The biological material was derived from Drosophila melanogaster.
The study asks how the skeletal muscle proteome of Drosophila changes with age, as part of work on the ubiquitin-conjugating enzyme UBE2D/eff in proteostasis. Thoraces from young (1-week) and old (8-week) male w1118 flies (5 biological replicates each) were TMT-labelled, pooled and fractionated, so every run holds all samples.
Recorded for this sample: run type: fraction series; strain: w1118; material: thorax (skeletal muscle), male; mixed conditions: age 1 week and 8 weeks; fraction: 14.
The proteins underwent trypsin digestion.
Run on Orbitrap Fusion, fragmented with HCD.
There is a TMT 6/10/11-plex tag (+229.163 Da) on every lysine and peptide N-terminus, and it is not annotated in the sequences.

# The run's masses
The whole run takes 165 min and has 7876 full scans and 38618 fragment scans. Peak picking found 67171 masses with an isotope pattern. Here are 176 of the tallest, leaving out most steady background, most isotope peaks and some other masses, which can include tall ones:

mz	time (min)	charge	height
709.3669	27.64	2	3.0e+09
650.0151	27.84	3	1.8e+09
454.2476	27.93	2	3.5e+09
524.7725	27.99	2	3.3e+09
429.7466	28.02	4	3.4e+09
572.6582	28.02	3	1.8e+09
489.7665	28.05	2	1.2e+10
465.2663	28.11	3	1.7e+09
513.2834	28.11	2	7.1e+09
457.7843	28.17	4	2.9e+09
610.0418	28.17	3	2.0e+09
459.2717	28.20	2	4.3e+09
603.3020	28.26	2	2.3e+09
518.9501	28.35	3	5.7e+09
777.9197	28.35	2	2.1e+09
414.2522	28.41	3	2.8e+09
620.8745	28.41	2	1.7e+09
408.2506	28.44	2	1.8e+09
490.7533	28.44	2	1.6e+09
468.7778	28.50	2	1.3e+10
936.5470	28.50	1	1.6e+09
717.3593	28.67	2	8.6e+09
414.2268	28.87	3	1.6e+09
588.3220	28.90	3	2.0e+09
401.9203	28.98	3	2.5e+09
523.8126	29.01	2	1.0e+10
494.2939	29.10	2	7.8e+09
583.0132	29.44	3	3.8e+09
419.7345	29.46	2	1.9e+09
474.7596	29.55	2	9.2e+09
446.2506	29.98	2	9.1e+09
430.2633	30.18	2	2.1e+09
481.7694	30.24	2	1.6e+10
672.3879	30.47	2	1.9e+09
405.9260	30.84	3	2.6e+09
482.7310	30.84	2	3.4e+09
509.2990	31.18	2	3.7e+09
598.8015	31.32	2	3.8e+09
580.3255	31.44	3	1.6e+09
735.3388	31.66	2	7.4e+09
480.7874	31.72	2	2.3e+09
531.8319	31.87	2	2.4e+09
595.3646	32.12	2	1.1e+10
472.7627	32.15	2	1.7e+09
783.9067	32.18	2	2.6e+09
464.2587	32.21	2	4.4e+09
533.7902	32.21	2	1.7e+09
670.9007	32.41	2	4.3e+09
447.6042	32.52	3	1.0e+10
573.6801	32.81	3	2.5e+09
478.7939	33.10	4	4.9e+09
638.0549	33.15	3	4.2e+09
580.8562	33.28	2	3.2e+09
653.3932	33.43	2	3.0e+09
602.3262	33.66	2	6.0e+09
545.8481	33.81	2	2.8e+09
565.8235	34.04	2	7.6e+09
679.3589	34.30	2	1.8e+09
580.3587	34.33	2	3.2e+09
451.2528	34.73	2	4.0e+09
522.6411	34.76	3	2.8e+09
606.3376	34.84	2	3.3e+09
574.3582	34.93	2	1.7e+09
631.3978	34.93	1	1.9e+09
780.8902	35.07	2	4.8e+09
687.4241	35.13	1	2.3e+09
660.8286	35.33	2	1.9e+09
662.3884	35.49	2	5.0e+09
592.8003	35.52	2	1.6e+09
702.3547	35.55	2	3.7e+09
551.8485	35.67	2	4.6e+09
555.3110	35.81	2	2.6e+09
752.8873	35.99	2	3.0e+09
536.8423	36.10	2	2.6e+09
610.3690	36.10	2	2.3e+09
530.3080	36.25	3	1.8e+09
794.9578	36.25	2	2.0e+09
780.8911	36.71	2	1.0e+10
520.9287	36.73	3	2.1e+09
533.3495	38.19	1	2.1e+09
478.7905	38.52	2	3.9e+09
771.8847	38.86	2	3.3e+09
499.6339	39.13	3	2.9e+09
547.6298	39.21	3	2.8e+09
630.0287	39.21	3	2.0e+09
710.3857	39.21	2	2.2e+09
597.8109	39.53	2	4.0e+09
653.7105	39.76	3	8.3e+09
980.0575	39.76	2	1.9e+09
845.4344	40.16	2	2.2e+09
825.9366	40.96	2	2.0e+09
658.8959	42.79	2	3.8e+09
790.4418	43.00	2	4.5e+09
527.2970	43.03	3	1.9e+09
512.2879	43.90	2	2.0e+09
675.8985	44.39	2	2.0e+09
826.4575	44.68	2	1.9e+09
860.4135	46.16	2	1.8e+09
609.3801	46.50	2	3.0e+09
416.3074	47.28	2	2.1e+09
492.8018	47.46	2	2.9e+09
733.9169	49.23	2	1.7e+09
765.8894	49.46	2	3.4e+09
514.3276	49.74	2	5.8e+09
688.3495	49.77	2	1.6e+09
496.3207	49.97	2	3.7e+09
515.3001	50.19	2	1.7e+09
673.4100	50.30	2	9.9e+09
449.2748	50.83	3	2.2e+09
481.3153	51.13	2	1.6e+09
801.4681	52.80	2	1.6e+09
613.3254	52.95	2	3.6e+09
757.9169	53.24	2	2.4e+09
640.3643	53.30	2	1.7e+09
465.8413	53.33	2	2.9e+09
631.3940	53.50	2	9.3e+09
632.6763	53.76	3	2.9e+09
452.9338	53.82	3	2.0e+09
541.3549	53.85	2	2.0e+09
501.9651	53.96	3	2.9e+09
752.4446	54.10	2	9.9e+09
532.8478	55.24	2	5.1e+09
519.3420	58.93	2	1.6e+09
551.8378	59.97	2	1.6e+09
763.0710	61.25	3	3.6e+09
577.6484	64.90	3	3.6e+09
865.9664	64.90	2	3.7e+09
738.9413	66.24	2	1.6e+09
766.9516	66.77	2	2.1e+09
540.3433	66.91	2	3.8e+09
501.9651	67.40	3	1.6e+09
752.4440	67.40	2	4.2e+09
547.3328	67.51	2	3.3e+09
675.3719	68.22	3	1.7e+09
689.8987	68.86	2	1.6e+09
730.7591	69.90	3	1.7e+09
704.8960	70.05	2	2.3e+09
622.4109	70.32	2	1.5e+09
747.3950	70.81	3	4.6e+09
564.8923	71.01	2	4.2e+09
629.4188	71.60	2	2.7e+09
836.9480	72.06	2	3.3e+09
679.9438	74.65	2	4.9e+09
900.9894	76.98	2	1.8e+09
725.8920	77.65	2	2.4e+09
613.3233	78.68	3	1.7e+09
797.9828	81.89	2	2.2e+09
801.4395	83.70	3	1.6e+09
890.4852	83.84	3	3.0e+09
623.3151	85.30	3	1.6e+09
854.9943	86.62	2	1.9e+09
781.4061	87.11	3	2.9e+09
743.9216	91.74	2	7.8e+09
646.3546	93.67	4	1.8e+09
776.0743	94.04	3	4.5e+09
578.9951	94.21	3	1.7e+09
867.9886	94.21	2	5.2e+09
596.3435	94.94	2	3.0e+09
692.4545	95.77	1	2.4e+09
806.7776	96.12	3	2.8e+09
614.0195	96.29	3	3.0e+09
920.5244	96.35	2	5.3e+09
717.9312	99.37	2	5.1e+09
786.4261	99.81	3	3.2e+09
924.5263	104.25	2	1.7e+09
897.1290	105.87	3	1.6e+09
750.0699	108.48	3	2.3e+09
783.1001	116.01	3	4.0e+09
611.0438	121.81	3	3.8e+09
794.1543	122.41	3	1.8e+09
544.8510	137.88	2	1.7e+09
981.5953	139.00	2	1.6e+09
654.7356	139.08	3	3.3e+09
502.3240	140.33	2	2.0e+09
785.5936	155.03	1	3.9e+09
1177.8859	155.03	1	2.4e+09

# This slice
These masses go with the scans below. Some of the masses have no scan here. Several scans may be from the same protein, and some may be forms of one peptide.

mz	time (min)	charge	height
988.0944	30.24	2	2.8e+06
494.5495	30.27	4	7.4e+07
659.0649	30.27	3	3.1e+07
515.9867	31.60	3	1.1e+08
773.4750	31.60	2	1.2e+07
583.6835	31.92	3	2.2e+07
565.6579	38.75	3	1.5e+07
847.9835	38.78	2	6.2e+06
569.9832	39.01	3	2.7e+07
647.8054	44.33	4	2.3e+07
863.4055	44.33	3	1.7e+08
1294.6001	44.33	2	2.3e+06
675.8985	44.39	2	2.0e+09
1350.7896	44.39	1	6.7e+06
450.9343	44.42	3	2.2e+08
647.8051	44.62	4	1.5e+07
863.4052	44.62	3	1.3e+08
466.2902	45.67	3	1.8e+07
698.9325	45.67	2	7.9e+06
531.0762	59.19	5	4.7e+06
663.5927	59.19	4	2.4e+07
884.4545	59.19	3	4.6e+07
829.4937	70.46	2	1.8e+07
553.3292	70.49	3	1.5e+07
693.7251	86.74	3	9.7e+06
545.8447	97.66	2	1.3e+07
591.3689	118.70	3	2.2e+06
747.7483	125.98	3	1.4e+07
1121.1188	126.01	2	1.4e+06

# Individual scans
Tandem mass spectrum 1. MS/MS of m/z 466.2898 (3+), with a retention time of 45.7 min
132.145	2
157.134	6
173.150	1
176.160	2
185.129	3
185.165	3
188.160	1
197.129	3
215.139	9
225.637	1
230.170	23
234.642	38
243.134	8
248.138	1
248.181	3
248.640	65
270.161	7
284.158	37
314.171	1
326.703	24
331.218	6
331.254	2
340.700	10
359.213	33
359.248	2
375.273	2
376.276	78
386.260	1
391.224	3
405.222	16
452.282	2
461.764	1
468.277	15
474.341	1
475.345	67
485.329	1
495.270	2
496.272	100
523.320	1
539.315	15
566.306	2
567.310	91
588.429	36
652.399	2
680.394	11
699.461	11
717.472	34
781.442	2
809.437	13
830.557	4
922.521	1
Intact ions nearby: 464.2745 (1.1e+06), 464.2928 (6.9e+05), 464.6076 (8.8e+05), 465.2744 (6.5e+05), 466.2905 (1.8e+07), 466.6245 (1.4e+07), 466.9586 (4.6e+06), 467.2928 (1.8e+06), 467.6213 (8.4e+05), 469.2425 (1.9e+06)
Ion assignments:
- int(AI-CO), 157.134
- int(AI), 185.129
- int(IE-CO), 215.139
- tag ion, 230.170
- int(IE), 243.134
- b2++, 248.640
- b3++, 284.158
- int(AIE), 314.171
- a1, 331.218
- b4++, 340.700
- b1, 359.213
- y1-NH3, 359.248
- y1, 376.276
- b5++, 405.222
- b6++, 461.764
- a2, 468.277
- y2, 475.345
- b2, 496.272
- a3, 539.315
- b3, 567.310
- y3, 588.429
- a4, 652.399
- b4, 680.394
- y4-H2O, 699.461
- y4, 717.472
- a5, 781.442
- b5, 809.437
- y5, 830.557
- b6, 922.521
Ranking: {"EHAIELVK": "firm"}

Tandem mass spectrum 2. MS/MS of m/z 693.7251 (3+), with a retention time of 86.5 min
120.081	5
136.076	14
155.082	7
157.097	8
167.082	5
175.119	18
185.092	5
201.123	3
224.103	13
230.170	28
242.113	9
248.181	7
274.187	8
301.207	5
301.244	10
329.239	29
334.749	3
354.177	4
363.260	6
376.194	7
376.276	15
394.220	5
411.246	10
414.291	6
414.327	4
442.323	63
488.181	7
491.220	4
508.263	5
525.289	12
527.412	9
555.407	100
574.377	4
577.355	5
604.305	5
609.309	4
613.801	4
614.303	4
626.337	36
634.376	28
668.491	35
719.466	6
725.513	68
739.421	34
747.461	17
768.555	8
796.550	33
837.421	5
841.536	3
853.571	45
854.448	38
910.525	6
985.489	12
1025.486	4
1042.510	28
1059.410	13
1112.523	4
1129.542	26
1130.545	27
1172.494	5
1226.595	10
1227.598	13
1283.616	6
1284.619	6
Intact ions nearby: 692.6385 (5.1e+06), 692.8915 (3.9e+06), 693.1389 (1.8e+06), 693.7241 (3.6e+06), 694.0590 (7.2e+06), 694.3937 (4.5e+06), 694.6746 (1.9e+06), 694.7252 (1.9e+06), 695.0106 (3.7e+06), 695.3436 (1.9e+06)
Ion assignments:
- int(GP), 155.082
- int(PS-CO), 157.097
- int(PS-H2O), 167.082
- y1, 175.119
- int(PS), 185.092
- int(GPS-H2O), 224.103
- tag ion, 230.170
- int(GPS), 242.113
- y2, 274.187
- a1, 301.244
- b1, 329.239
- y3-NH3, 394.220
- y3, 411.246
- a2, 414.327
- b2, 442.323
- int(PSGMD), 488.181
- y4-NH3, 508.263
- y4, 525.289
- a3, 527.412
- b3, 555.407
- y5-NH3, 609.309
- y11++, 613.801
- y11++ isotope, 614.303
- y5, 626.337
- b4, 668.491
- b5, 725.513
- y6, 739.421
- a6, 768.555
- b6, 796.550
- y7-NH3, 837.421
- b7, 853.571
- y7, 854.448
- y8, 985.489
- y9-NH3, 1025.486
- y9, 1042.510
- y10-NH3, 1112.523
- y10, 1129.542
- y10 isotope, 1130.545
- y11, 1226.595
- y11 isotope, 1227.598
- y12, 1283.616
- y12 isotope, 1284.619
Ranking: {"VLIIGAGPSGMDITNHVR": "firm"}

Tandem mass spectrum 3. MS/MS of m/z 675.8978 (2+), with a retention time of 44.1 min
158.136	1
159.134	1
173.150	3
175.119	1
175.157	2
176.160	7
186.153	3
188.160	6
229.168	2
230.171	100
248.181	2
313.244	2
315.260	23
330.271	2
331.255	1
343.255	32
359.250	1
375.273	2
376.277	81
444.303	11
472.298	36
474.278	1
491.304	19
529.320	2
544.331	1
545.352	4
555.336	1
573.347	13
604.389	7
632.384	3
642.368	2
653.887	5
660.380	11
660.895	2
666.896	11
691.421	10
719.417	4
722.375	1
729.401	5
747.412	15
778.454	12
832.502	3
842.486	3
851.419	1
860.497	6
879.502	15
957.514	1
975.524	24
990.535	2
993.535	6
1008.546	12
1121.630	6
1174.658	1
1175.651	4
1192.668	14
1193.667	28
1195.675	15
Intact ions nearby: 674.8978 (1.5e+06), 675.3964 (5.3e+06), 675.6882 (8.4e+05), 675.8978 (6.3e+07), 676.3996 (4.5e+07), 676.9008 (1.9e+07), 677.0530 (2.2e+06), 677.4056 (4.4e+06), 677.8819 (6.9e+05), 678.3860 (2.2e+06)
Ion assignments:
- tag ion, 230.171
- a1, 315.260
- b1, 343.255
- y1-NH3, 359.250
- y1, 376.277
- a2, 444.303
- b2, 472.298
- y2-NH3, 474.278
- y2, 491.304
- a3, 545.352
- b3-H2O, 555.336
- b3, 573.347
- y3, 604.389
- a4, 632.384
- b4-H2O, 642.368
- b4, 660.380
- precursor-H2O++, 666.896
- y4, 691.421
- a5, 719.417
- b5-H2O, 729.401
- b5, 747.412
- y5, 778.454
- a6, 832.502
- b6-H2O, 842.486
- b6, 860.497
- y6, 879.502
- b7-H2O, 957.514
- b7, 975.524
- y7-H2O, 990.535
- y7, 1008.546
Ranking: {"LETSSIDK": "firm"}

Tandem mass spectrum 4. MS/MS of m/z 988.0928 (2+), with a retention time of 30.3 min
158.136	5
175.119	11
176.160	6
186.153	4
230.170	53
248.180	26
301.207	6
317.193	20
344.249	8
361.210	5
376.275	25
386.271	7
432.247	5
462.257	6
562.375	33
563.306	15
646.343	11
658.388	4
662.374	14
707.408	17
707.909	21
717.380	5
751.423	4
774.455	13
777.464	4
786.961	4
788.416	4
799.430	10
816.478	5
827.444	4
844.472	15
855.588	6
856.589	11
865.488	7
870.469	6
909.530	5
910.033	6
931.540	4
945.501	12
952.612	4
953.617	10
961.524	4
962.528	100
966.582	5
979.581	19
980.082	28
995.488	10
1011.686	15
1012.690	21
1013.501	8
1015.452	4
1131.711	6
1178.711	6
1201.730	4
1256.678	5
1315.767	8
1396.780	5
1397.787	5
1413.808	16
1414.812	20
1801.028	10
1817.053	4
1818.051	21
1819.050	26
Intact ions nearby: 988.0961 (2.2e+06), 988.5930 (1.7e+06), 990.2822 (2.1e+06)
Ion assignments:
- tag ion, 230.170
- y1, 376.275
- b1, 386.271
- y3, 562.375
- b8++, 707.408
- b8++ isotope, 707.909
- y5, 774.455
- a5, 816.478
- b5-NH3, 827.444
- b5, 844.472
- precursor-NH3++, 979.581
- precursor-NH3++ isotope, 980.082
- y6, 1131.711
- b6, 1201.730
- b8-NH3, 1396.780
- b8-NH3 isotope, 1397.787
- b8, 1413.808
- b8 isotope, 1414.812
Ranking: {"RETVEKPDSVK": "firm"}

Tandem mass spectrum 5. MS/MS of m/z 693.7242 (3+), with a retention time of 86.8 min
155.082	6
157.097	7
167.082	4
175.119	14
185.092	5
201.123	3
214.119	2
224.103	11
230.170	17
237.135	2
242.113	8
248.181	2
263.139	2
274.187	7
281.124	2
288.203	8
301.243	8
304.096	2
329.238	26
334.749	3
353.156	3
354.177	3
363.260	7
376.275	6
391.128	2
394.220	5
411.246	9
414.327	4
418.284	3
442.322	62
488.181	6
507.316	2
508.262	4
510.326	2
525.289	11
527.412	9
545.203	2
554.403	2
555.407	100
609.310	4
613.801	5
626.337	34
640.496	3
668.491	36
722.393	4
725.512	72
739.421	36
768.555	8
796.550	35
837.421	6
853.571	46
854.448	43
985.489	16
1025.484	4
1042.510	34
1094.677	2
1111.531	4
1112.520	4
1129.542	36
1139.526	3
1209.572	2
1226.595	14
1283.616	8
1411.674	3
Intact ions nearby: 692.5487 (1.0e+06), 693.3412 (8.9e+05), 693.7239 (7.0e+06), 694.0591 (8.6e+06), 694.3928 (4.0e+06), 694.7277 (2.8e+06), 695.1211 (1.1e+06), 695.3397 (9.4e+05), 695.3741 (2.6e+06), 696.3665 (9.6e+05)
Same precursor as scan 2 and at about the same time. The peaks in common include that scan's y6, y7, y8, y9, y10, y11, y11++ and y12.
Ion assignments:
- int(GP), 155.082
- int(PS-CO), 157.097
- int(PS-H2O), 167.082
- y1, 175.119
- int(PS), 185.092
- int(GPS-H2O), 224.103
- tag ion, 230.170
- int(HV), 237.135
- int(GPS), 242.113
- y2, 274.187
- a1, 301.243
- int(GMD), 304.096
- b1, 329.238
- int(TNH), 353.156
- int(SGMD), 391.128
- y3-NH3, 394.220
- y3, 411.246
- a2, 414.327
- b2, 442.322
- int(PSGMD), 488.181
- y4-NH3, 508.262
- y4, 525.289
- a3, 527.412
- b3, 555.407
- y5-NH3, 609.310
- y11++, 613.801
- y5, 626.337
- a4, 640.496
- b4, 668.491
- y6-NH3, 722.393
- b5, 725.512
- y6, 739.421
- a6, 768.555
- b6, 796.550
- y7-NH3, 837.421
- b7, 853.571
- y7, 854.448
- y8, 985.489
- y9-NH3, 1025.484
- y9, 1042.510
- b10, 1094.677
- y10-H2O, 1111.531
- y10-NH3, 1112.520
- y10, 1129.542
- y11-NH3, 1209.572
- y11, 1226.595
- y12, 1283.616
- y14, 1411.674
Ranking: {"VLIIGAGPSGMDITNHVR": "firm"}

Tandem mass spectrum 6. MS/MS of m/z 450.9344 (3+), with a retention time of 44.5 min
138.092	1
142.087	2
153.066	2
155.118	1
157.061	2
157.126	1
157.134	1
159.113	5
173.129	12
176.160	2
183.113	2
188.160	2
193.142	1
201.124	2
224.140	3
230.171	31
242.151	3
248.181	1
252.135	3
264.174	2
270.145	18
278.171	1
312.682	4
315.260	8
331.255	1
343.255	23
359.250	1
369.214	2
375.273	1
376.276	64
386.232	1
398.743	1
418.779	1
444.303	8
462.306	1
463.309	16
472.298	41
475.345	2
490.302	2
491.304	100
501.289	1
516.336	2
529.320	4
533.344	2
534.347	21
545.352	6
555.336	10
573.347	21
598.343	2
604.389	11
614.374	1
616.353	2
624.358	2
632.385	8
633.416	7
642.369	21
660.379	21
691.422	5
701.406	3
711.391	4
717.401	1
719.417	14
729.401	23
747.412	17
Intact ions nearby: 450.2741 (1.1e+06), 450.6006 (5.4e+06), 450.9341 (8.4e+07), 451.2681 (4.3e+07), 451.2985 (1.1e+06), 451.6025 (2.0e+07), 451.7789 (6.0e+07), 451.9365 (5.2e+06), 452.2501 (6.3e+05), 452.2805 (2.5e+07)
Same neutral mass as scan 3, in a different charge state and at about the same time. Recurring here: scan 3's b2, b3, b4, b5, y1, y2, y3 and y4.
Ion assignments:
- int(SI-CO), 173.129
- int(SI-H2O), 183.113
- int(SI), 201.124
- tag ion, 230.171
- a1, 315.260
- b1, 343.255
- y1-NH3, 359.250
- y1, 376.276
- a2, 444.303
- b2, 472.298
- y2, 491.304
- a3, 545.352
- b3-H2O, 555.336
- b3, 573.347
- y3, 604.389
- a4, 632.385
- b4-H2O, 642.369
- b4, 660.379
- y4, 691.422
- a5, 719.417
- b5-H2O, 729.401
- b5, 747.412
Ranking: {"LETSSIDK": "firm"}

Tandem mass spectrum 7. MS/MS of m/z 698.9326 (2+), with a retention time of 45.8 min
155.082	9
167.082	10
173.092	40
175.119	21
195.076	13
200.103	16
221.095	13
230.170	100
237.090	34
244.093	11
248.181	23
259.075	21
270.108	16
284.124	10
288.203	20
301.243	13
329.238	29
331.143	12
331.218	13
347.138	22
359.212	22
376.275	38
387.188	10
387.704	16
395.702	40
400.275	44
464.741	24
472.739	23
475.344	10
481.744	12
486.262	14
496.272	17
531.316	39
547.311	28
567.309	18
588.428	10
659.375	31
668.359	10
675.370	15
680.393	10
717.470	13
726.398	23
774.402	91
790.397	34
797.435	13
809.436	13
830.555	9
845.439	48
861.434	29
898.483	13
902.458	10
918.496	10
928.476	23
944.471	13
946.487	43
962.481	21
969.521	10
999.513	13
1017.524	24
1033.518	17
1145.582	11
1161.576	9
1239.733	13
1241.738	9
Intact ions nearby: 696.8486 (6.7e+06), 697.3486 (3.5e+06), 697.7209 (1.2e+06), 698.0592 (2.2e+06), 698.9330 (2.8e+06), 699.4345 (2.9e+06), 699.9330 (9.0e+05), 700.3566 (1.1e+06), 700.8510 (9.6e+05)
Same neutral mass as scan 1, in a different charge state and at about the same time. Recurring here: scan 1's b3, b4, b5, y1, y2, y3, y4 and y5.
Ion assignments:
- tag ion, 230.170
- a1, 331.218
- b1, 359.212
- y1, 376.275
- y2, 475.344
- b2, 496.272
- b3, 567.309
- y3, 588.428
- b4, 680.393
- y4, 717.470
- b5, 809.436
- y5, 830.555
Ranking: {"EHAIELVK": "good"}

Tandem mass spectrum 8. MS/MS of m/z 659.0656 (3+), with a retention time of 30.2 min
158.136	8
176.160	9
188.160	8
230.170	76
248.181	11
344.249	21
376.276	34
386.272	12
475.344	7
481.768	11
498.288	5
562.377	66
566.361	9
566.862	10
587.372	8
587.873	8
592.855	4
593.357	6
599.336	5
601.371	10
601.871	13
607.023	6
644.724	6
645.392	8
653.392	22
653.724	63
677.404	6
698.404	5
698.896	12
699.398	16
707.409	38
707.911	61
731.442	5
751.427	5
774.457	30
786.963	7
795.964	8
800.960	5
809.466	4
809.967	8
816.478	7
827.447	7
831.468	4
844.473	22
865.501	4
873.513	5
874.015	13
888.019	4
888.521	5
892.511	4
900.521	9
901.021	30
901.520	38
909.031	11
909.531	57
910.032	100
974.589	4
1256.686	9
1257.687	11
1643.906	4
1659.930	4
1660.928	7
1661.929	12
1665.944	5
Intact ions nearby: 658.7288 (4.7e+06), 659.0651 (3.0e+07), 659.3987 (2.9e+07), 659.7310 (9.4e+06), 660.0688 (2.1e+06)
Same neutral mass as scan 4, in a different charge state and at about the same time. Shared peaks include that scan's b1, b5, b8++, y1, y3 and y5.
Ion assignments:
- tag ion, 230.170
- y1, 376.276
- b1, 386.272
- y2, 475.344
- b2-NH3, 498.288
- y3, 562.377
- y6++, 566.361
- y6++ isotope, 566.862
- b6-NH3++, 592.855
- b6-NH3++ isotope, 593.357
- b3-NH3, 599.336
- b6++, 601.371
- b6++ isotope, 601.871
- precursor-NH3+++, 653.392
- y4, 677.404
- b4-NH3, 698.404
- b8-NH3++, 698.896
- b8-NH3++ isotope, 699.398
- b8++, 707.409
- b8++ isotope, 707.911
- y5, 774.457
- a5, 816.478
- b5-NH3, 827.447
- b5, 844.473
Ranking: {"RETVEKPDSVK": "firm"}

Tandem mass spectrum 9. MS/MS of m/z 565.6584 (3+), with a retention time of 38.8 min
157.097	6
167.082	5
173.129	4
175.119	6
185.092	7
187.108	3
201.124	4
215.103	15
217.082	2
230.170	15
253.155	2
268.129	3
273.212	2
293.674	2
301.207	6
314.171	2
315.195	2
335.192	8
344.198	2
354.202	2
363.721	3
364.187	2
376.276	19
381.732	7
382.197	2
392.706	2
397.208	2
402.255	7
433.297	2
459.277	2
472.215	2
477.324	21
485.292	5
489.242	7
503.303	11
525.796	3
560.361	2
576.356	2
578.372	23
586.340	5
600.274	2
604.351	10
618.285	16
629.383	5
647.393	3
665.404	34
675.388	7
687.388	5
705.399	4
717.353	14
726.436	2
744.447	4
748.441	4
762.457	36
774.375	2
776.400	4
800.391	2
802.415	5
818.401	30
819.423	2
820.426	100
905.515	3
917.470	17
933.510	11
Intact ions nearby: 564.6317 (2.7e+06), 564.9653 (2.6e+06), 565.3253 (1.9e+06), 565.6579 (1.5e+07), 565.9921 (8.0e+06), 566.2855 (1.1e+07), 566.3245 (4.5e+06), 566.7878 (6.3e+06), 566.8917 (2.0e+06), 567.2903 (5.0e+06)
Ion assignments:
- int(PS-CO), 157.097
- int(PS-H2O), 167.082
- int(PS), 185.092
- int(TD), 217.082
- tag ion, 230.170
- a1, 273.212
- b1, 301.207
- y1, 376.276
- y5++, 381.732
- b2, 402.255
- y2, 477.324
- b3-H2O, 485.292
- b3, 503.303
- y3-H2O, 560.361
- a4, 576.356
- y3, 578.372
- b4-H2O, 586.340
- b4, 604.351
- y4-H2O, 647.393
- y4, 665.404
- b5-H2O, 687.388
- b5, 705.399
- y5-H2O, 744.447
- y5, 762.457
- b6-H2O, 802.415
- b6, 820.426
- a7, 905.515
- b7, 933.510
Ranking: {"ATTTTDLPSTTK": "firm"}

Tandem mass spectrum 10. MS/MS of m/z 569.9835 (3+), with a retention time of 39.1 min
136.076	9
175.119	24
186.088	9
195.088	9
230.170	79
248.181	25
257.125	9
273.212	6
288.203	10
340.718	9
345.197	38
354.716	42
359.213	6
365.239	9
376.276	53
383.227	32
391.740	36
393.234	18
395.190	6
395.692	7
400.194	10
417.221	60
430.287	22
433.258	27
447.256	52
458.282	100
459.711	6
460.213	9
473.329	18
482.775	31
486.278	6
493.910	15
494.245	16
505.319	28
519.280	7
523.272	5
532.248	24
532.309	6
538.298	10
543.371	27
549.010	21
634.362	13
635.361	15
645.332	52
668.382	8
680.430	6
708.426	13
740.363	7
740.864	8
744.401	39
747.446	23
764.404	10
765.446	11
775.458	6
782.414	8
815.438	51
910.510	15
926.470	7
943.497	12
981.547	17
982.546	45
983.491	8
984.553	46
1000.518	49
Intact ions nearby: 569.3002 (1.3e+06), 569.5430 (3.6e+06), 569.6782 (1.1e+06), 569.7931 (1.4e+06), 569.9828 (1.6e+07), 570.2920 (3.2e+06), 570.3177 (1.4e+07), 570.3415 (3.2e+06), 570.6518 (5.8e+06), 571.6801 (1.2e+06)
Ion assignments:
- y1, 175.119
- int(GQ), 186.088
- int(HG), 195.088
- tag ion, 230.170
- int(GQA), 257.125
- b1, 345.197
- b4++, 354.716
- b5++, 383.227
- y3-NH3, 400.194
- y3, 417.221
- a2, 430.287
- b6++, 447.256
- b2, 458.282
- b7++, 482.775
- y4, 532.248
- b8++, 532.309
- a3, 543.371
- y5, 645.332
- a4, 680.430
- b4, 708.426
- y6, 744.401
- b5, 765.446
- y7, 815.438
- y8-NH3, 926.470
- y8, 943.497
- y9-NH3, 983.491
- y9, 1000.518
Ranking: {"DLIHGQAVIDNQR": "firm"}

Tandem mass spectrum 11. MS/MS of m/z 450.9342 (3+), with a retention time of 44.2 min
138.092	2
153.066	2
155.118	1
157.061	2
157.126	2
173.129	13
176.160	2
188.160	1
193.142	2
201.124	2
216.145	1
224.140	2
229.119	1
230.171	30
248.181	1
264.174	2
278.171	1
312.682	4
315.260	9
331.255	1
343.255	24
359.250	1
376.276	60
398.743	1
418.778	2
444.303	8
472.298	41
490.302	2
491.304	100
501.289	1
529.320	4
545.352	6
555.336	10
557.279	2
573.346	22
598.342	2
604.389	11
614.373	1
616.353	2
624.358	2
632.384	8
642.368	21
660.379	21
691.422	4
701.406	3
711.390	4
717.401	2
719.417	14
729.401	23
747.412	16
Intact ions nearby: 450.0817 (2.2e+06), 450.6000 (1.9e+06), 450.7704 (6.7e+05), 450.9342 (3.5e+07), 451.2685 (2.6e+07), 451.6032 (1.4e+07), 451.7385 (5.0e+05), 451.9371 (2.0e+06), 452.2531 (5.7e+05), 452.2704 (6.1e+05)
The same neutral mass as scan 3, at another charge and at about the same time. Shared peaks include that scan's b2, b3, b4, b5, y1, y2, y3 and y4.
Ion assignments:
- int(SI-CO), 173.129
- int(SI), 201.124
- int(ID), 229.119
- tag ion, 230.171
- a1, 315.260
- b1, 343.255
- y1-NH3, 359.250
- y1, 376.276
- a2, 444.303
- b2, 472.298
- y2, 491.304
- a3, 545.352
- b3-H2O, 555.336
- b3, 573.346
- y3, 604.389
- a4, 632.384
- b4-H2O, 642.368
- b4, 660.379
- y4, 691.422
- a5, 719.417
- b5-H2O, 729.401
- b5, 747.412
Ranking: {"LETSSIDK": "firm"}

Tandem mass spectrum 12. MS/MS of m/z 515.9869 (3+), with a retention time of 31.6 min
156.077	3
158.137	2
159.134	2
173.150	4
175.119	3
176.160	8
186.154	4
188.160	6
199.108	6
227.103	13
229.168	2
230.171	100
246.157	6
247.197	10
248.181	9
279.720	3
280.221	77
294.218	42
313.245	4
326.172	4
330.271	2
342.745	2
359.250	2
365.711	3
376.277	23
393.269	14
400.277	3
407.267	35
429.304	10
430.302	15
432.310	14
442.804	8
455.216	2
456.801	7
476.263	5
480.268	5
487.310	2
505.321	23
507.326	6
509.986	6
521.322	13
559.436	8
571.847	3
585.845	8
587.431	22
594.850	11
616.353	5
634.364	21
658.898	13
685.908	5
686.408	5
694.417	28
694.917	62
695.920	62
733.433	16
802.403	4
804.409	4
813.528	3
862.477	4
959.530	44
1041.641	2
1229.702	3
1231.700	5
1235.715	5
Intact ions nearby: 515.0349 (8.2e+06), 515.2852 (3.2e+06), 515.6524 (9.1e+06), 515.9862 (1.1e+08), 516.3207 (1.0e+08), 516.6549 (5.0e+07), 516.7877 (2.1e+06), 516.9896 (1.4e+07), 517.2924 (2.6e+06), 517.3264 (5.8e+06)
Ion assignments:
- tag ion, 230.171
- b1++, 294.218
- int(PEV), 326.172
- b2++, 342.745
- y1-NH3, 359.250
- y1, 376.277
- b3++, 407.267
- int(PEVE), 455.216
- b4++, 456.801
- y6++, 480.268
- y2-H2O, 487.310
- y2, 505.321
- precursor-H2O+++, 509.986
- b5++, 521.322
- a1, 559.436
- b6++, 585.845
- b1, 587.431
- y3-H2O, 616.353
- y3, 634.364
- y4, 733.433
- b3, 813.528
- y5, 862.477
- y6, 959.530
- b5, 1041.641
Ranking: {"KPEVEEK": "firm"}

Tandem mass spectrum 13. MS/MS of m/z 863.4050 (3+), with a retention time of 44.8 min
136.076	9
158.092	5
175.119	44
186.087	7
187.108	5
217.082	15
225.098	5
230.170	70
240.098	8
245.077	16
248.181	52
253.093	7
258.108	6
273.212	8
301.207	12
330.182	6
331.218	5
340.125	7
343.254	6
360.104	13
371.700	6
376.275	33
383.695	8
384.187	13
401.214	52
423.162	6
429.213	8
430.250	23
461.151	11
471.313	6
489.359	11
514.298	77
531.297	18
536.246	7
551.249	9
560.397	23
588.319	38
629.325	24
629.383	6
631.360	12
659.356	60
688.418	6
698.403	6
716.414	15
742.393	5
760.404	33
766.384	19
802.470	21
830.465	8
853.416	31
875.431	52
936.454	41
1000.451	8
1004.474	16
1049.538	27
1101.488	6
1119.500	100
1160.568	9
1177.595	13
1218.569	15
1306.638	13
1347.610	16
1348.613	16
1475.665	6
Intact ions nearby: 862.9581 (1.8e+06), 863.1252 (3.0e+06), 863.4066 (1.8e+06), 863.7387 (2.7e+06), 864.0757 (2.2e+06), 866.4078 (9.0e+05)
Ion assignments:
- y1-NH3, 158.092
- y1, 175.119
- int(TD), 217.082
- int(SH), 225.098
- tag ion, 230.170
- int(EQ-H2O), 240.098
- int(DE), 245.077
- int(HD), 253.093
- int(EQ), 258.108
- a1, 273.212
- b1, 301.207
- int(SHD), 340.125
- int(DED), 360.104
- y6++, 383.695
- y3-NH3, 384.187
- y3, 401.214
- b2, 430.250
- int(TDED), 461.151
- y4, 514.298
- b3, 531.297
- b4, 588.319
- y5, 629.325
- a5, 631.360
- b5, 659.356
- b6-H2O, 742.393
- b6, 760.404
- y6, 766.384
- y7, 853.416
- b7, 875.431
- y8-CH4SO, 936.454
- y8, 1000.451
- b8, 1004.474
- y9-CH4SO, 1049.538
- b9-H2O, 1101.488
- b9, 1119.500
- y10-CH4SO, 1177.595
- b10, 1218.569
- y11-CH4SO, 1306.638
- b11, 1347.610
- b11 isotope, 1348.613
- b12, 1475.665
Ranking: {"AETGATDEDVEQLM[+15.9949]SHDLPER": "firm"}

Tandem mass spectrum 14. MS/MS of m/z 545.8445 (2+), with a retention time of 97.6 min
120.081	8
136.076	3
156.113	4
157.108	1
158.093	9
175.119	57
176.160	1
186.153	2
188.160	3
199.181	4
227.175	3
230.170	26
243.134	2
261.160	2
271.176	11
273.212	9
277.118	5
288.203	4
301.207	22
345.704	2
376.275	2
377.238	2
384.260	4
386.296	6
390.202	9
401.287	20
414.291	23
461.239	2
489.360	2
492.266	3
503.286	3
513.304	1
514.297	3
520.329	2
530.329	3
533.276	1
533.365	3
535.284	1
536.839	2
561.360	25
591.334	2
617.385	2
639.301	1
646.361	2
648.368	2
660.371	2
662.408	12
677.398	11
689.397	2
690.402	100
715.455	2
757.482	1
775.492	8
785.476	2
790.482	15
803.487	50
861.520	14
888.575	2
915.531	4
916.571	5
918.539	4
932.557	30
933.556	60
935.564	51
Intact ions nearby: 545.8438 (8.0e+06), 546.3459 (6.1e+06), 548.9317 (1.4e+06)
Ion assignments:
- imm F, 120.081
- y1-H2O, 157.108
- y1-NH3, 158.093
- y1, 175.119
- int(LI-CO), 199.181
- int(LI), 227.175
- tag ion, 230.170
- int(EL), 243.134
- int(IF), 261.160
- y2-NH3, 271.176
- a1, 273.212
- int(FE), 277.118
- y2, 288.203
- b1, 301.207
- y3-NH3, 384.260
- a2, 386.296
- int(IFE), 390.202
- y3, 401.287
- b2, 414.291
- int(IFEL), 503.286
- y4-NH3, 513.304
- y4, 530.329
- a3, 533.365
- precursor-H2O++, 536.839
- b3, 561.360
- y5-NH3, 660.371
- a4, 662.408
- y5, 677.398
- b4, 690.402
- a5, 775.492
- b5-H2O, 785.476
- y6, 790.482
- b5, 803.487
- a6, 888.575
- b6, 916.571
Ranking: {"AIFELIR": "fair", "AIFELLR": "speculative"}
These differ only by I and L, which have the same mass.

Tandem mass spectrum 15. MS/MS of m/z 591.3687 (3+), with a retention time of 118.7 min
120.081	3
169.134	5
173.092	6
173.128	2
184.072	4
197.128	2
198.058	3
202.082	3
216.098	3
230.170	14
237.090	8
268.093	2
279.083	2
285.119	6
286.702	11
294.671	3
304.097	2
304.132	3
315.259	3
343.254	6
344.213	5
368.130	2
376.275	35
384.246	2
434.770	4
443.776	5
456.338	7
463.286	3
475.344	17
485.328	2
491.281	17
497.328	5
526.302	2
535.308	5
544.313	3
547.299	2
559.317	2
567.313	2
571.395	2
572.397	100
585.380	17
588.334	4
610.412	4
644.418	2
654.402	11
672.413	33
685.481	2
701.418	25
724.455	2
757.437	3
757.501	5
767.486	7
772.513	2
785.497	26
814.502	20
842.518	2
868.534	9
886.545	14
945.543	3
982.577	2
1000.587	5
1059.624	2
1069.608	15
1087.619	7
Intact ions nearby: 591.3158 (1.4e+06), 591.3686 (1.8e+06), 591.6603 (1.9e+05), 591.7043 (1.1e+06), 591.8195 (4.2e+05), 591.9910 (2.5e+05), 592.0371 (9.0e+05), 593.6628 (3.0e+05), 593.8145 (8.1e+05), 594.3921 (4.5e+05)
Ion assignments:
- int(PV-CO), 169.134
- int(NS-H2O), 184.072
- int(PV), 197.128
- int(NS), 202.082
- int(TN), 216.098
- tag ion, 230.170
- y3++, 286.702
- a1, 315.259
- b1, 343.254
- y1, 376.275
- b2, 456.338
- y2, 475.344
- y3, 572.397
- b3, 585.380
- a4, 644.418
- b4-H2O, 654.402
- b4, 672.413
- y4, 685.481
- a5, 757.501
- b5-H2O, 767.486
- y5, 772.513
- b5, 785.497
- b6-H2O, 868.534
- b6, 886.545
- b7-H2O, 982.577
- b7, 1000.587
- a8, 1059.624
- b8-H2O, 1069.608
- b8, 1087.619
Ranking: {"ILESLTNSLPVK": "firm"}

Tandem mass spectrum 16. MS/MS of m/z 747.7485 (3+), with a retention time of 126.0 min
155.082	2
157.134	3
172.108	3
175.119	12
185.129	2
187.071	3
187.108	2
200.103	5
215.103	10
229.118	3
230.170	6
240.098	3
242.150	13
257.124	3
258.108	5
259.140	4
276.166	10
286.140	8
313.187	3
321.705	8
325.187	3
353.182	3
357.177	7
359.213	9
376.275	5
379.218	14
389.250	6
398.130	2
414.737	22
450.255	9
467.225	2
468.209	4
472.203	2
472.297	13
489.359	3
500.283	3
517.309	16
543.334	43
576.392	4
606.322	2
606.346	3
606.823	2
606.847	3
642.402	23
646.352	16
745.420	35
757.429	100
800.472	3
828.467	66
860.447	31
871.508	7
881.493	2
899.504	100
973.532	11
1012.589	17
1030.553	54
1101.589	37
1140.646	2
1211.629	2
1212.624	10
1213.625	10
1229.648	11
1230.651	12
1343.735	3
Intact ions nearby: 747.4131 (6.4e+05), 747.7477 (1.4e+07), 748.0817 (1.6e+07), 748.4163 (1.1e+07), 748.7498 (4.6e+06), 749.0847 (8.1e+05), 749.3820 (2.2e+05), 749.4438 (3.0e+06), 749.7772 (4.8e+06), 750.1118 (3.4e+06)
Ion assignments:
- int(LA-CO), 157.134
- int(QA-CO), 172.108
- y1, 175.119
- int(LA), 185.129
- int(DA), 187.071
- int(VD-CO), 187.108
- int(QA), 200.103
- int(VD), 215.103
- int(LD), 229.118
- tag ion, 230.170
- int(EQ-H2O), 240.098
- int(LQ), 242.150
- int(QAG), 257.124
- int(EQ), 258.108
- y2-NH3, 259.140
- y2, 276.166
- int(AVD), 286.140
- int(ALQ), 313.187
- int(VEQ), 357.177
- b1, 359.213
- y3, 389.250
- int(DVEQ), 472.203
- b2, 472.297
- y4-NH3, 500.283
- y4, 517.309
- b3, 543.334
- y11-H2O++, 606.322
- y11-H2O++ isotope, 606.823
- b4, 642.402
- y5, 646.352
- y6, 745.420
- b5, 757.429
- a6, 800.472
- b6, 828.467
- y7, 860.447
- a7, 871.508
- b7-H2O, 881.493
- b7, 899.504
- y8, 973.532
- b8, 1012.589
- y9, 1030.553
- y10, 1101.589
- b9, 1140.646
- y11-H2O, 1211.629
- y11-NH3, 1212.624
- y11-NH3 isotope, 1213.625
- y11, 1229.648
- y11 isotope, 1230.651
Ranking: {"ELAVDAALQAGLDVEQITR": "firm"}

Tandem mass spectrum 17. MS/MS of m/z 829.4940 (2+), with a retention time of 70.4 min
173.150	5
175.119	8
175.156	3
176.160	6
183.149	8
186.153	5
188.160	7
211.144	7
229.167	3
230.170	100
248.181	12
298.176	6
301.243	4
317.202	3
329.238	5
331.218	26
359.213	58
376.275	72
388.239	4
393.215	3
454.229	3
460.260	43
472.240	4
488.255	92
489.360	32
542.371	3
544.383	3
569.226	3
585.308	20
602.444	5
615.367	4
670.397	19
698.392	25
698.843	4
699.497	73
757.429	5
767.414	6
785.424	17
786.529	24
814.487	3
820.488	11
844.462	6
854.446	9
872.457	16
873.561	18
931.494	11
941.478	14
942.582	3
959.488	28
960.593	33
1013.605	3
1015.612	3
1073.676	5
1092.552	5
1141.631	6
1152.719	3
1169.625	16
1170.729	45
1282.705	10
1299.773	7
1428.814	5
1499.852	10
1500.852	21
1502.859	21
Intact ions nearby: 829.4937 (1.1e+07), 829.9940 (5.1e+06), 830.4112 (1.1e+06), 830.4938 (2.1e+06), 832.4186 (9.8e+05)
Ion assignments:
- int(PI-CO), 183.149
- int(PI), 211.144
- tag ion, 230.170
- int(PIS), 298.176
- a1, 331.218
- b1, 359.213
- y1, 376.275
- a2, 460.260
- int(PISSS), 472.240
- b2, 488.255
- y2, 489.360
- b3, 585.308
- y3, 602.444
- a4, 670.397
- b4, 698.392
- y4, 699.497
- a5, 757.429
- b5-H2O, 767.414
- b5, 785.424
- y5, 786.529
- precursor-H2O++, 820.488
- a6, 844.462
- b6-H2O, 854.446
- b6, 872.457
- y6, 873.561
- a7, 931.494
- b7-H2O, 941.478
- y7-H2O, 942.582
- b7, 959.488
- y7, 960.593
- y8, 1073.676
- a9, 1141.631
- y9-H2O, 1152.719
- b9, 1169.625
- y9, 1170.729
- b10, 1282.705
- y10, 1299.773
Ranking: {"EEPISSSPLLK": "firm"}

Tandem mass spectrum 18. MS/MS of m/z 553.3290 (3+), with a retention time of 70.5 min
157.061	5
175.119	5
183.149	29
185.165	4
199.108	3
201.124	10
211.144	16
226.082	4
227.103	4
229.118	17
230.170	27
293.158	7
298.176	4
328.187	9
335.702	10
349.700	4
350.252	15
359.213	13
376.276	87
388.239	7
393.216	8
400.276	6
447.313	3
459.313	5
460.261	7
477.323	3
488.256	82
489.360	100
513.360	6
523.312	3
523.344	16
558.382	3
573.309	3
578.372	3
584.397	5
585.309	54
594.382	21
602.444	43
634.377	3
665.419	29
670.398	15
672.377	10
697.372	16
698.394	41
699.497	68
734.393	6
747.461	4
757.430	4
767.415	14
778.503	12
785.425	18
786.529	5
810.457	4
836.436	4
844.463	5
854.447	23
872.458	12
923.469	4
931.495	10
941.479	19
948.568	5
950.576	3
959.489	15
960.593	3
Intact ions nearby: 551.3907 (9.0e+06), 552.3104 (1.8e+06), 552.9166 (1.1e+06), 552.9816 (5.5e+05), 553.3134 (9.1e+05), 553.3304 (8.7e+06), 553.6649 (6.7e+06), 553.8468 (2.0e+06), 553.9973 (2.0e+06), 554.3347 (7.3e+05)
Same neutral mass as scan 17, in a different charge state and at about the same time. Shared peaks include scan 17's b6, b7, y1, y2, y3, y4, y5 and y7.
Ion assignments:
- int(PI-CO), 183.149
- int(EP-CO), 199.108
- int(IS), 201.124
- int(PI), 211.144
- int(EP), 227.103
- tag ion, 230.170
- int(PIS), 298.176
- y4++, 350.252
- b1, 359.213
- y1, 376.276
- a2, 460.261
- b2, 488.256
- y2, 489.360
- b3, 585.309
- y3, 602.444
- a4, 670.398
- b4, 698.394
- y4, 699.497
- a5, 757.430
- b5-H2O, 767.415
- b5, 785.425
- y5, 786.529
- a6, 844.463
- b6-H2O, 854.447
- b6, 872.458
- a7, 931.495
- b7-H2O, 941.479
- b7, 959.489
- y7, 960.593
Ranking: {"EEPISSSPLLK": "firm"}

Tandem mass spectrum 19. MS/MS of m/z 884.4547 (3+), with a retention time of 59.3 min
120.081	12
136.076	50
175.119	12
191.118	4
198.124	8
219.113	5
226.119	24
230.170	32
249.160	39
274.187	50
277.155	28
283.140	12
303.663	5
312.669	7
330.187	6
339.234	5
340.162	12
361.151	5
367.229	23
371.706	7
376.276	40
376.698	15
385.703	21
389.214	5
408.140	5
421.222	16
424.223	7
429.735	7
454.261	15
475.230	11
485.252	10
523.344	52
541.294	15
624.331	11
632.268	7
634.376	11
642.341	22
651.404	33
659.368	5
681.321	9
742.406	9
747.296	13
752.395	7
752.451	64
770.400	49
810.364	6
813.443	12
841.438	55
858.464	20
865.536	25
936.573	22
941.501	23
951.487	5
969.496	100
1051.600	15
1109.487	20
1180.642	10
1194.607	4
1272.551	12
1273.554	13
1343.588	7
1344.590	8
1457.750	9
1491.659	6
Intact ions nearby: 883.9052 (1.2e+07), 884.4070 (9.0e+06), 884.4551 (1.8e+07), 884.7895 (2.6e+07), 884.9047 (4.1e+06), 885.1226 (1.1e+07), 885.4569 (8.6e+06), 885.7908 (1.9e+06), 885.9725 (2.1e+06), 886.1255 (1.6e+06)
Ion assignments:
- imm F, 120.081
- imm Y, 136.076
- int(QP-CO), 198.124
- int(QP), 226.119
- tag ion, 230.170
- int(PQG), 283.140
- b4-H2O++, 312.669
- a1, 339.234
- int(PQGG), 340.162
- b1, 367.229
- y1, 376.276
- b5-H2O++, 376.698
- b5++, 385.703
- int(YED), 408.140
- b6++, 421.222
- b2, 454.261
- b7++, 485.252
- y2, 523.344
- b3, 541.294
- b4-H2O, 624.331
- int(PQGGYE), 632.268
- y3-NH3, 634.376
- b4, 642.341
- y3, 651.404
- a5, 742.406
- b5-H2O, 752.395
- y4, 752.451
- b5, 770.400
- a6, 813.443
- b6, 841.438
- y5, 865.536
- y6, 936.573
- a7, 941.501
- b7-H2O, 951.487
- b7, 969.496
- y7, 1051.600
- y8, 1180.642
- b9, 1194.607
- y11, 1457.750
Ranking: {"HSSTQAQPQGGYEDALTQFK": "firm"}

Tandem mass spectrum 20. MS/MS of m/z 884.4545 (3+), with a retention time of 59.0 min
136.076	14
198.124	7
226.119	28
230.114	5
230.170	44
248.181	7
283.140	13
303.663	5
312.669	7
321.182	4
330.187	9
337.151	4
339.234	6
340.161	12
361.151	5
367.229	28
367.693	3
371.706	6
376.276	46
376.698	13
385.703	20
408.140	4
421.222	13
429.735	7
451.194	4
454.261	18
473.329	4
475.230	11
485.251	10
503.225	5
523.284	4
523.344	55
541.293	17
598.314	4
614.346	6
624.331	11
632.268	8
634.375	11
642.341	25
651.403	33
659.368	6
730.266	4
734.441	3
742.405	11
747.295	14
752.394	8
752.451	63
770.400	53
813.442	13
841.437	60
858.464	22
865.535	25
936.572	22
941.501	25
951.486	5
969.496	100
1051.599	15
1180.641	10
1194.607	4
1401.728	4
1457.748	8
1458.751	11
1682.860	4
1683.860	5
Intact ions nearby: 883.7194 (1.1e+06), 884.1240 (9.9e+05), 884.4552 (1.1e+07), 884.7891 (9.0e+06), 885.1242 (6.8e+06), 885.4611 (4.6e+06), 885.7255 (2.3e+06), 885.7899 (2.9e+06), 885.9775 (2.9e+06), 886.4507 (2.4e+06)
The same precursor as scan 19 and at about the same time. The peaks in common include scan 19's y2, y3, y4, y5, y6, y7, y8 and y11.
Ion assignments:
- imm Y, 136.076
- int(QP-CO), 198.124
- int(QP), 226.119
- int(TQ), 230.114
- tag ion, 230.170
- int(PQG), 283.140
- b4-H2O++, 312.669
- a1, 339.234
- int(PQGG), 340.161
- b1, 367.229
- y1, 376.276
- b5-H2O++, 376.698
- b5++, 385.703
- int(YED), 408.140
- b6++, 421.222
- b2, 454.261
- b7++, 485.251
- int(PQGGY), 503.225
- b3-H2O, 523.284
- y2, 523.344
- b3, 541.293
- a4, 614.346
- b4-H2O, 624.331
- int(PQGGYE), 632.268
- y3-NH3, 634.375
- b4, 642.341
- y3, 651.403
- y4-H2O, 734.441
- a5, 742.405
- b5-H2O, 752.394
- y4, 752.451
- b5, 770.400
- a6, 813.442
- b6, 841.437
- y5, 865.535
- y6, 936.572
- a7, 941.501
- b7-H2O, 951.486
- b7, 969.496
- y7, 1051.599
- y8, 1180.641
- b9, 1194.607
- y11, 1457.748
- y11 isotope, 1458.751
- y13, 1682.860
- y13 isotope, 1683.860
Ranking: {"HSSTQAQPQGGYEDALTQFK": "firm"}

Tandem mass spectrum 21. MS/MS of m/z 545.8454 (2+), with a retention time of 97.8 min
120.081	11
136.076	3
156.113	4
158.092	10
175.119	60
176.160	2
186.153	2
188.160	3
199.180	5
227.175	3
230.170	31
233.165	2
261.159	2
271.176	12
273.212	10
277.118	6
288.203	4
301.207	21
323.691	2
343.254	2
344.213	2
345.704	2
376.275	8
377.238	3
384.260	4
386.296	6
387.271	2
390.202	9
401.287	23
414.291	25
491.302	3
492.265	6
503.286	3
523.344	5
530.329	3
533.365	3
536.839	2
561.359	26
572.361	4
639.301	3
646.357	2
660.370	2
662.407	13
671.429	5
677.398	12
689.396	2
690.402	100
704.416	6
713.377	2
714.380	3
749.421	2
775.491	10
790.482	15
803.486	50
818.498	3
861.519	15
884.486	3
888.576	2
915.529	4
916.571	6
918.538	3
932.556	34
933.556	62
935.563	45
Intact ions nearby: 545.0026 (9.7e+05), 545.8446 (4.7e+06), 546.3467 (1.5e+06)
Ion assignments:
- imm F, 120.081
- y1-NH3, 158.092
- y1, 175.119
- int(LI-CO), 199.180
- int(LI), 227.175
- tag ion, 230.170
- int(IF-CO), 233.165
- int(IF), 261.159
- y2-NH3, 271.176
- a1, 273.212
- int(FE), 277.118
- y2, 288.203
- b1, 301.207
- y3-NH3, 384.260
- a2, 386.296
- int(IFE), 390.202
- y3, 401.287
- b2, 414.291
- int(IFEL), 503.286
- y4, 530.329
- a3, 533.365
- precursor-H2O++, 536.839
- b3, 561.359
- y5-NH3, 660.370
- a4, 662.407
- y5, 677.398
- b4, 690.402
- a5, 775.491
- y6, 790.482
- b5, 803.486
- a6, 888.576
- b6, 916.571
Ranking: {"AIFELIR": "fair", "AIFELLR": "speculative"}
These differ only by I and L, which have the same mass.

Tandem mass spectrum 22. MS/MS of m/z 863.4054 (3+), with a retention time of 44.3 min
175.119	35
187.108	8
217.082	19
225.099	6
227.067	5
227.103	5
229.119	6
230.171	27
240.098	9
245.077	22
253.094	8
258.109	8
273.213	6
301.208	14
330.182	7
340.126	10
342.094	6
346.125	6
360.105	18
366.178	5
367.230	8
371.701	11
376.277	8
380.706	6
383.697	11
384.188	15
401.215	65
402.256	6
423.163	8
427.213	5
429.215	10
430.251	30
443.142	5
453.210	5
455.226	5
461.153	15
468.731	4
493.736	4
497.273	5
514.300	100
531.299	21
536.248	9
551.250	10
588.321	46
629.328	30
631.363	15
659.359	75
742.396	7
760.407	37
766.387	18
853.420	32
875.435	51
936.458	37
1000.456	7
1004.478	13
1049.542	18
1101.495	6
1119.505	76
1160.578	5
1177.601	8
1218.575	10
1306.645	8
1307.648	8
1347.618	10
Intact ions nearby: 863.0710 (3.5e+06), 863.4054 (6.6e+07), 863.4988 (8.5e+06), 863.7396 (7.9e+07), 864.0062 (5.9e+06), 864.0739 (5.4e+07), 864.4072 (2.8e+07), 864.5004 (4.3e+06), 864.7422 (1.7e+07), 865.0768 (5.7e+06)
Same precursor as scan 13. The peaks in common include scan 13's y1, y3, y4, y5, y6, y6++, y7 and y8.
Ion assignments:
- y1, 175.119
- int(TD), 217.082
- int(SH), 225.099
- int(DE-H2O), 227.067
- int(PE), 227.103
- int(VE), 229.119
- tag ion, 230.171
- int(EQ-H2O), 240.098
- int(DE), 245.077
- int(HD), 253.094
- int(EQ), 258.109
- a1, 273.213
- b1, 301.208
- int(SHD), 340.126
- int(DED-H2O), 342.094
- int(TDE), 346.125
- int(DED), 360.105
- int(HDL), 366.178
- y6++, 383.697
- y3-NH3, 384.188
- y3, 401.215
- a2, 402.256
- y7++, 427.213
- b2, 430.251
- int(SHDL), 453.210
- int(TDED), 461.153
- y4-NH3, 497.273
- y4, 514.300
- b3, 531.299
- b4, 588.321
- y5, 629.328
- a5, 631.363
- b5, 659.359
- b6-H2O, 742.396
- b6, 760.407
- y6, 766.387
- y7, 853.420
- b7, 875.435
- y8-CH4SO, 936.458
- y8, 1000.456
- b8, 1004.478
- y9-CH4SO, 1049.542
- b9-H2O, 1101.495
- b9, 1119.505
- y10-CH4SO, 1177.601
- b10, 1218.575
- y11-CH4SO, 1306.645
- y11-CH4SO isotope, 1307.648
- b11, 1347.618
Ranking: {"AETGATDEDVEQLM[+15.9949]SHDLPER": "firm"}

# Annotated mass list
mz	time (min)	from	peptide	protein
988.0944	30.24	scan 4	RETVEKPDSVK	GH07049p (Q9VTC3)
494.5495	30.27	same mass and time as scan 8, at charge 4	RETVEKPDSVK	GH07049p (Q9VTC3)
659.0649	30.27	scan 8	RETVEKPDSVK	GH07049p (Q9VTC3)
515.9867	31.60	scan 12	KPEVEEK	CD98hc
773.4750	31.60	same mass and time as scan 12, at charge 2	KPEVEEK	CD98hc
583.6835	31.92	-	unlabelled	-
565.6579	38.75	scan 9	ATTTTDLPSTTK	GH07049p (Q9VTC3)
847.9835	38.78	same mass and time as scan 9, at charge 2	ATTTTDLPSTTK	GH07049p (Q9VTC3)
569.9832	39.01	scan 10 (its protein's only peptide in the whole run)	DLIHGQAVIDNQR	CG2909 (rests on one peptide)
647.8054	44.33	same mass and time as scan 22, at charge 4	AETGATDEDVEQLM[+15.9949]SHDLPER	Obp19d
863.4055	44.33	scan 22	AETGATDEDVEQLM[+15.9949]SHDLPER	Obp19d
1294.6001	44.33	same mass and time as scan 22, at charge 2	AETGATDEDVEQLM[+15.9949]SHDLPER	Obp19d
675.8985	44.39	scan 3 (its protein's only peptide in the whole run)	LETSSIDK	Gs1 (rests on one peptide)
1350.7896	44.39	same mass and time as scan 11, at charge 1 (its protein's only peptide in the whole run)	LETSSIDK	Gs1 (rests on one peptide)
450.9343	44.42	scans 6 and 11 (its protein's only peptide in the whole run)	LETSSIDK	Gs1 (rests on one peptide)
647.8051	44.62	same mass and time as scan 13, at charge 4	AETGATDEDVEQLM[+15.9949]SHDLPER	Obp19d
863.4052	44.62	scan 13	AETGATDEDVEQLM[+15.9949]SHDLPER	Obp19d
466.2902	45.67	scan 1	EHAIELVK	Obp19d
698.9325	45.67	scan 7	EHAIELVK	Obp19d
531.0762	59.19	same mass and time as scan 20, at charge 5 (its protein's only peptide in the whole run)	HSSTQAQPQGGYEDALTQFK	shot (rests on one peptide)
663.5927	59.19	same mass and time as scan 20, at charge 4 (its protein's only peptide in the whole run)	HSSTQAQPQGGYEDALTQFK	shot (rests on one peptide)
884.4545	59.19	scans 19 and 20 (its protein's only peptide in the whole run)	HSSTQAQPQGGYEDALTQFK	shot (rests on one peptide)
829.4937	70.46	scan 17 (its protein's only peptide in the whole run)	EEPISSSPLLK	DCTN4-p62 (rests on one peptide)
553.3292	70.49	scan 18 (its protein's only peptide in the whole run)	EEPISSSPLLK	DCTN4-p62 (rests on one peptide)
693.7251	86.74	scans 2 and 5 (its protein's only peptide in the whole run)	VLIIGAGPSGMDITNHVR	Fmo2 (rests on one peptide)
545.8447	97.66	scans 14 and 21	AIFELIR (I or L uncertain)	Nup107 (or a close relative)
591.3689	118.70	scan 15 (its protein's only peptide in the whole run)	ILESLTNSLPVK	RhoGAP15B (rests on one peptide)
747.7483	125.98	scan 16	ELAVDAALQAGLDVEQITR	Nup107
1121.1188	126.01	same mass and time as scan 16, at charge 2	ELAVDAALQAGLDVEQITR	Nup107

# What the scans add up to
- Scans 1, 7, 13 and 22: 2 peptides of General odorant-binding protein 19d (Obp19d, P54192). These scans cover residues 43-63 and 89-96 of its 150 residues.
- Scans 4, 8 and 9: 2 peptides of GH07049p (Dmel\CG6409, Q9VTC3). These scans cover residues 248-258 and 302-313 of its 360 residues.
- Scans 14, 16 and 21: 2 peptides of Nuclear pore complex protein Nup107 (Nup107, Q9V466). These scans cover residues 261-267 and 534-552 of its 845 residues. 1 of the peptides could also come from a close relative.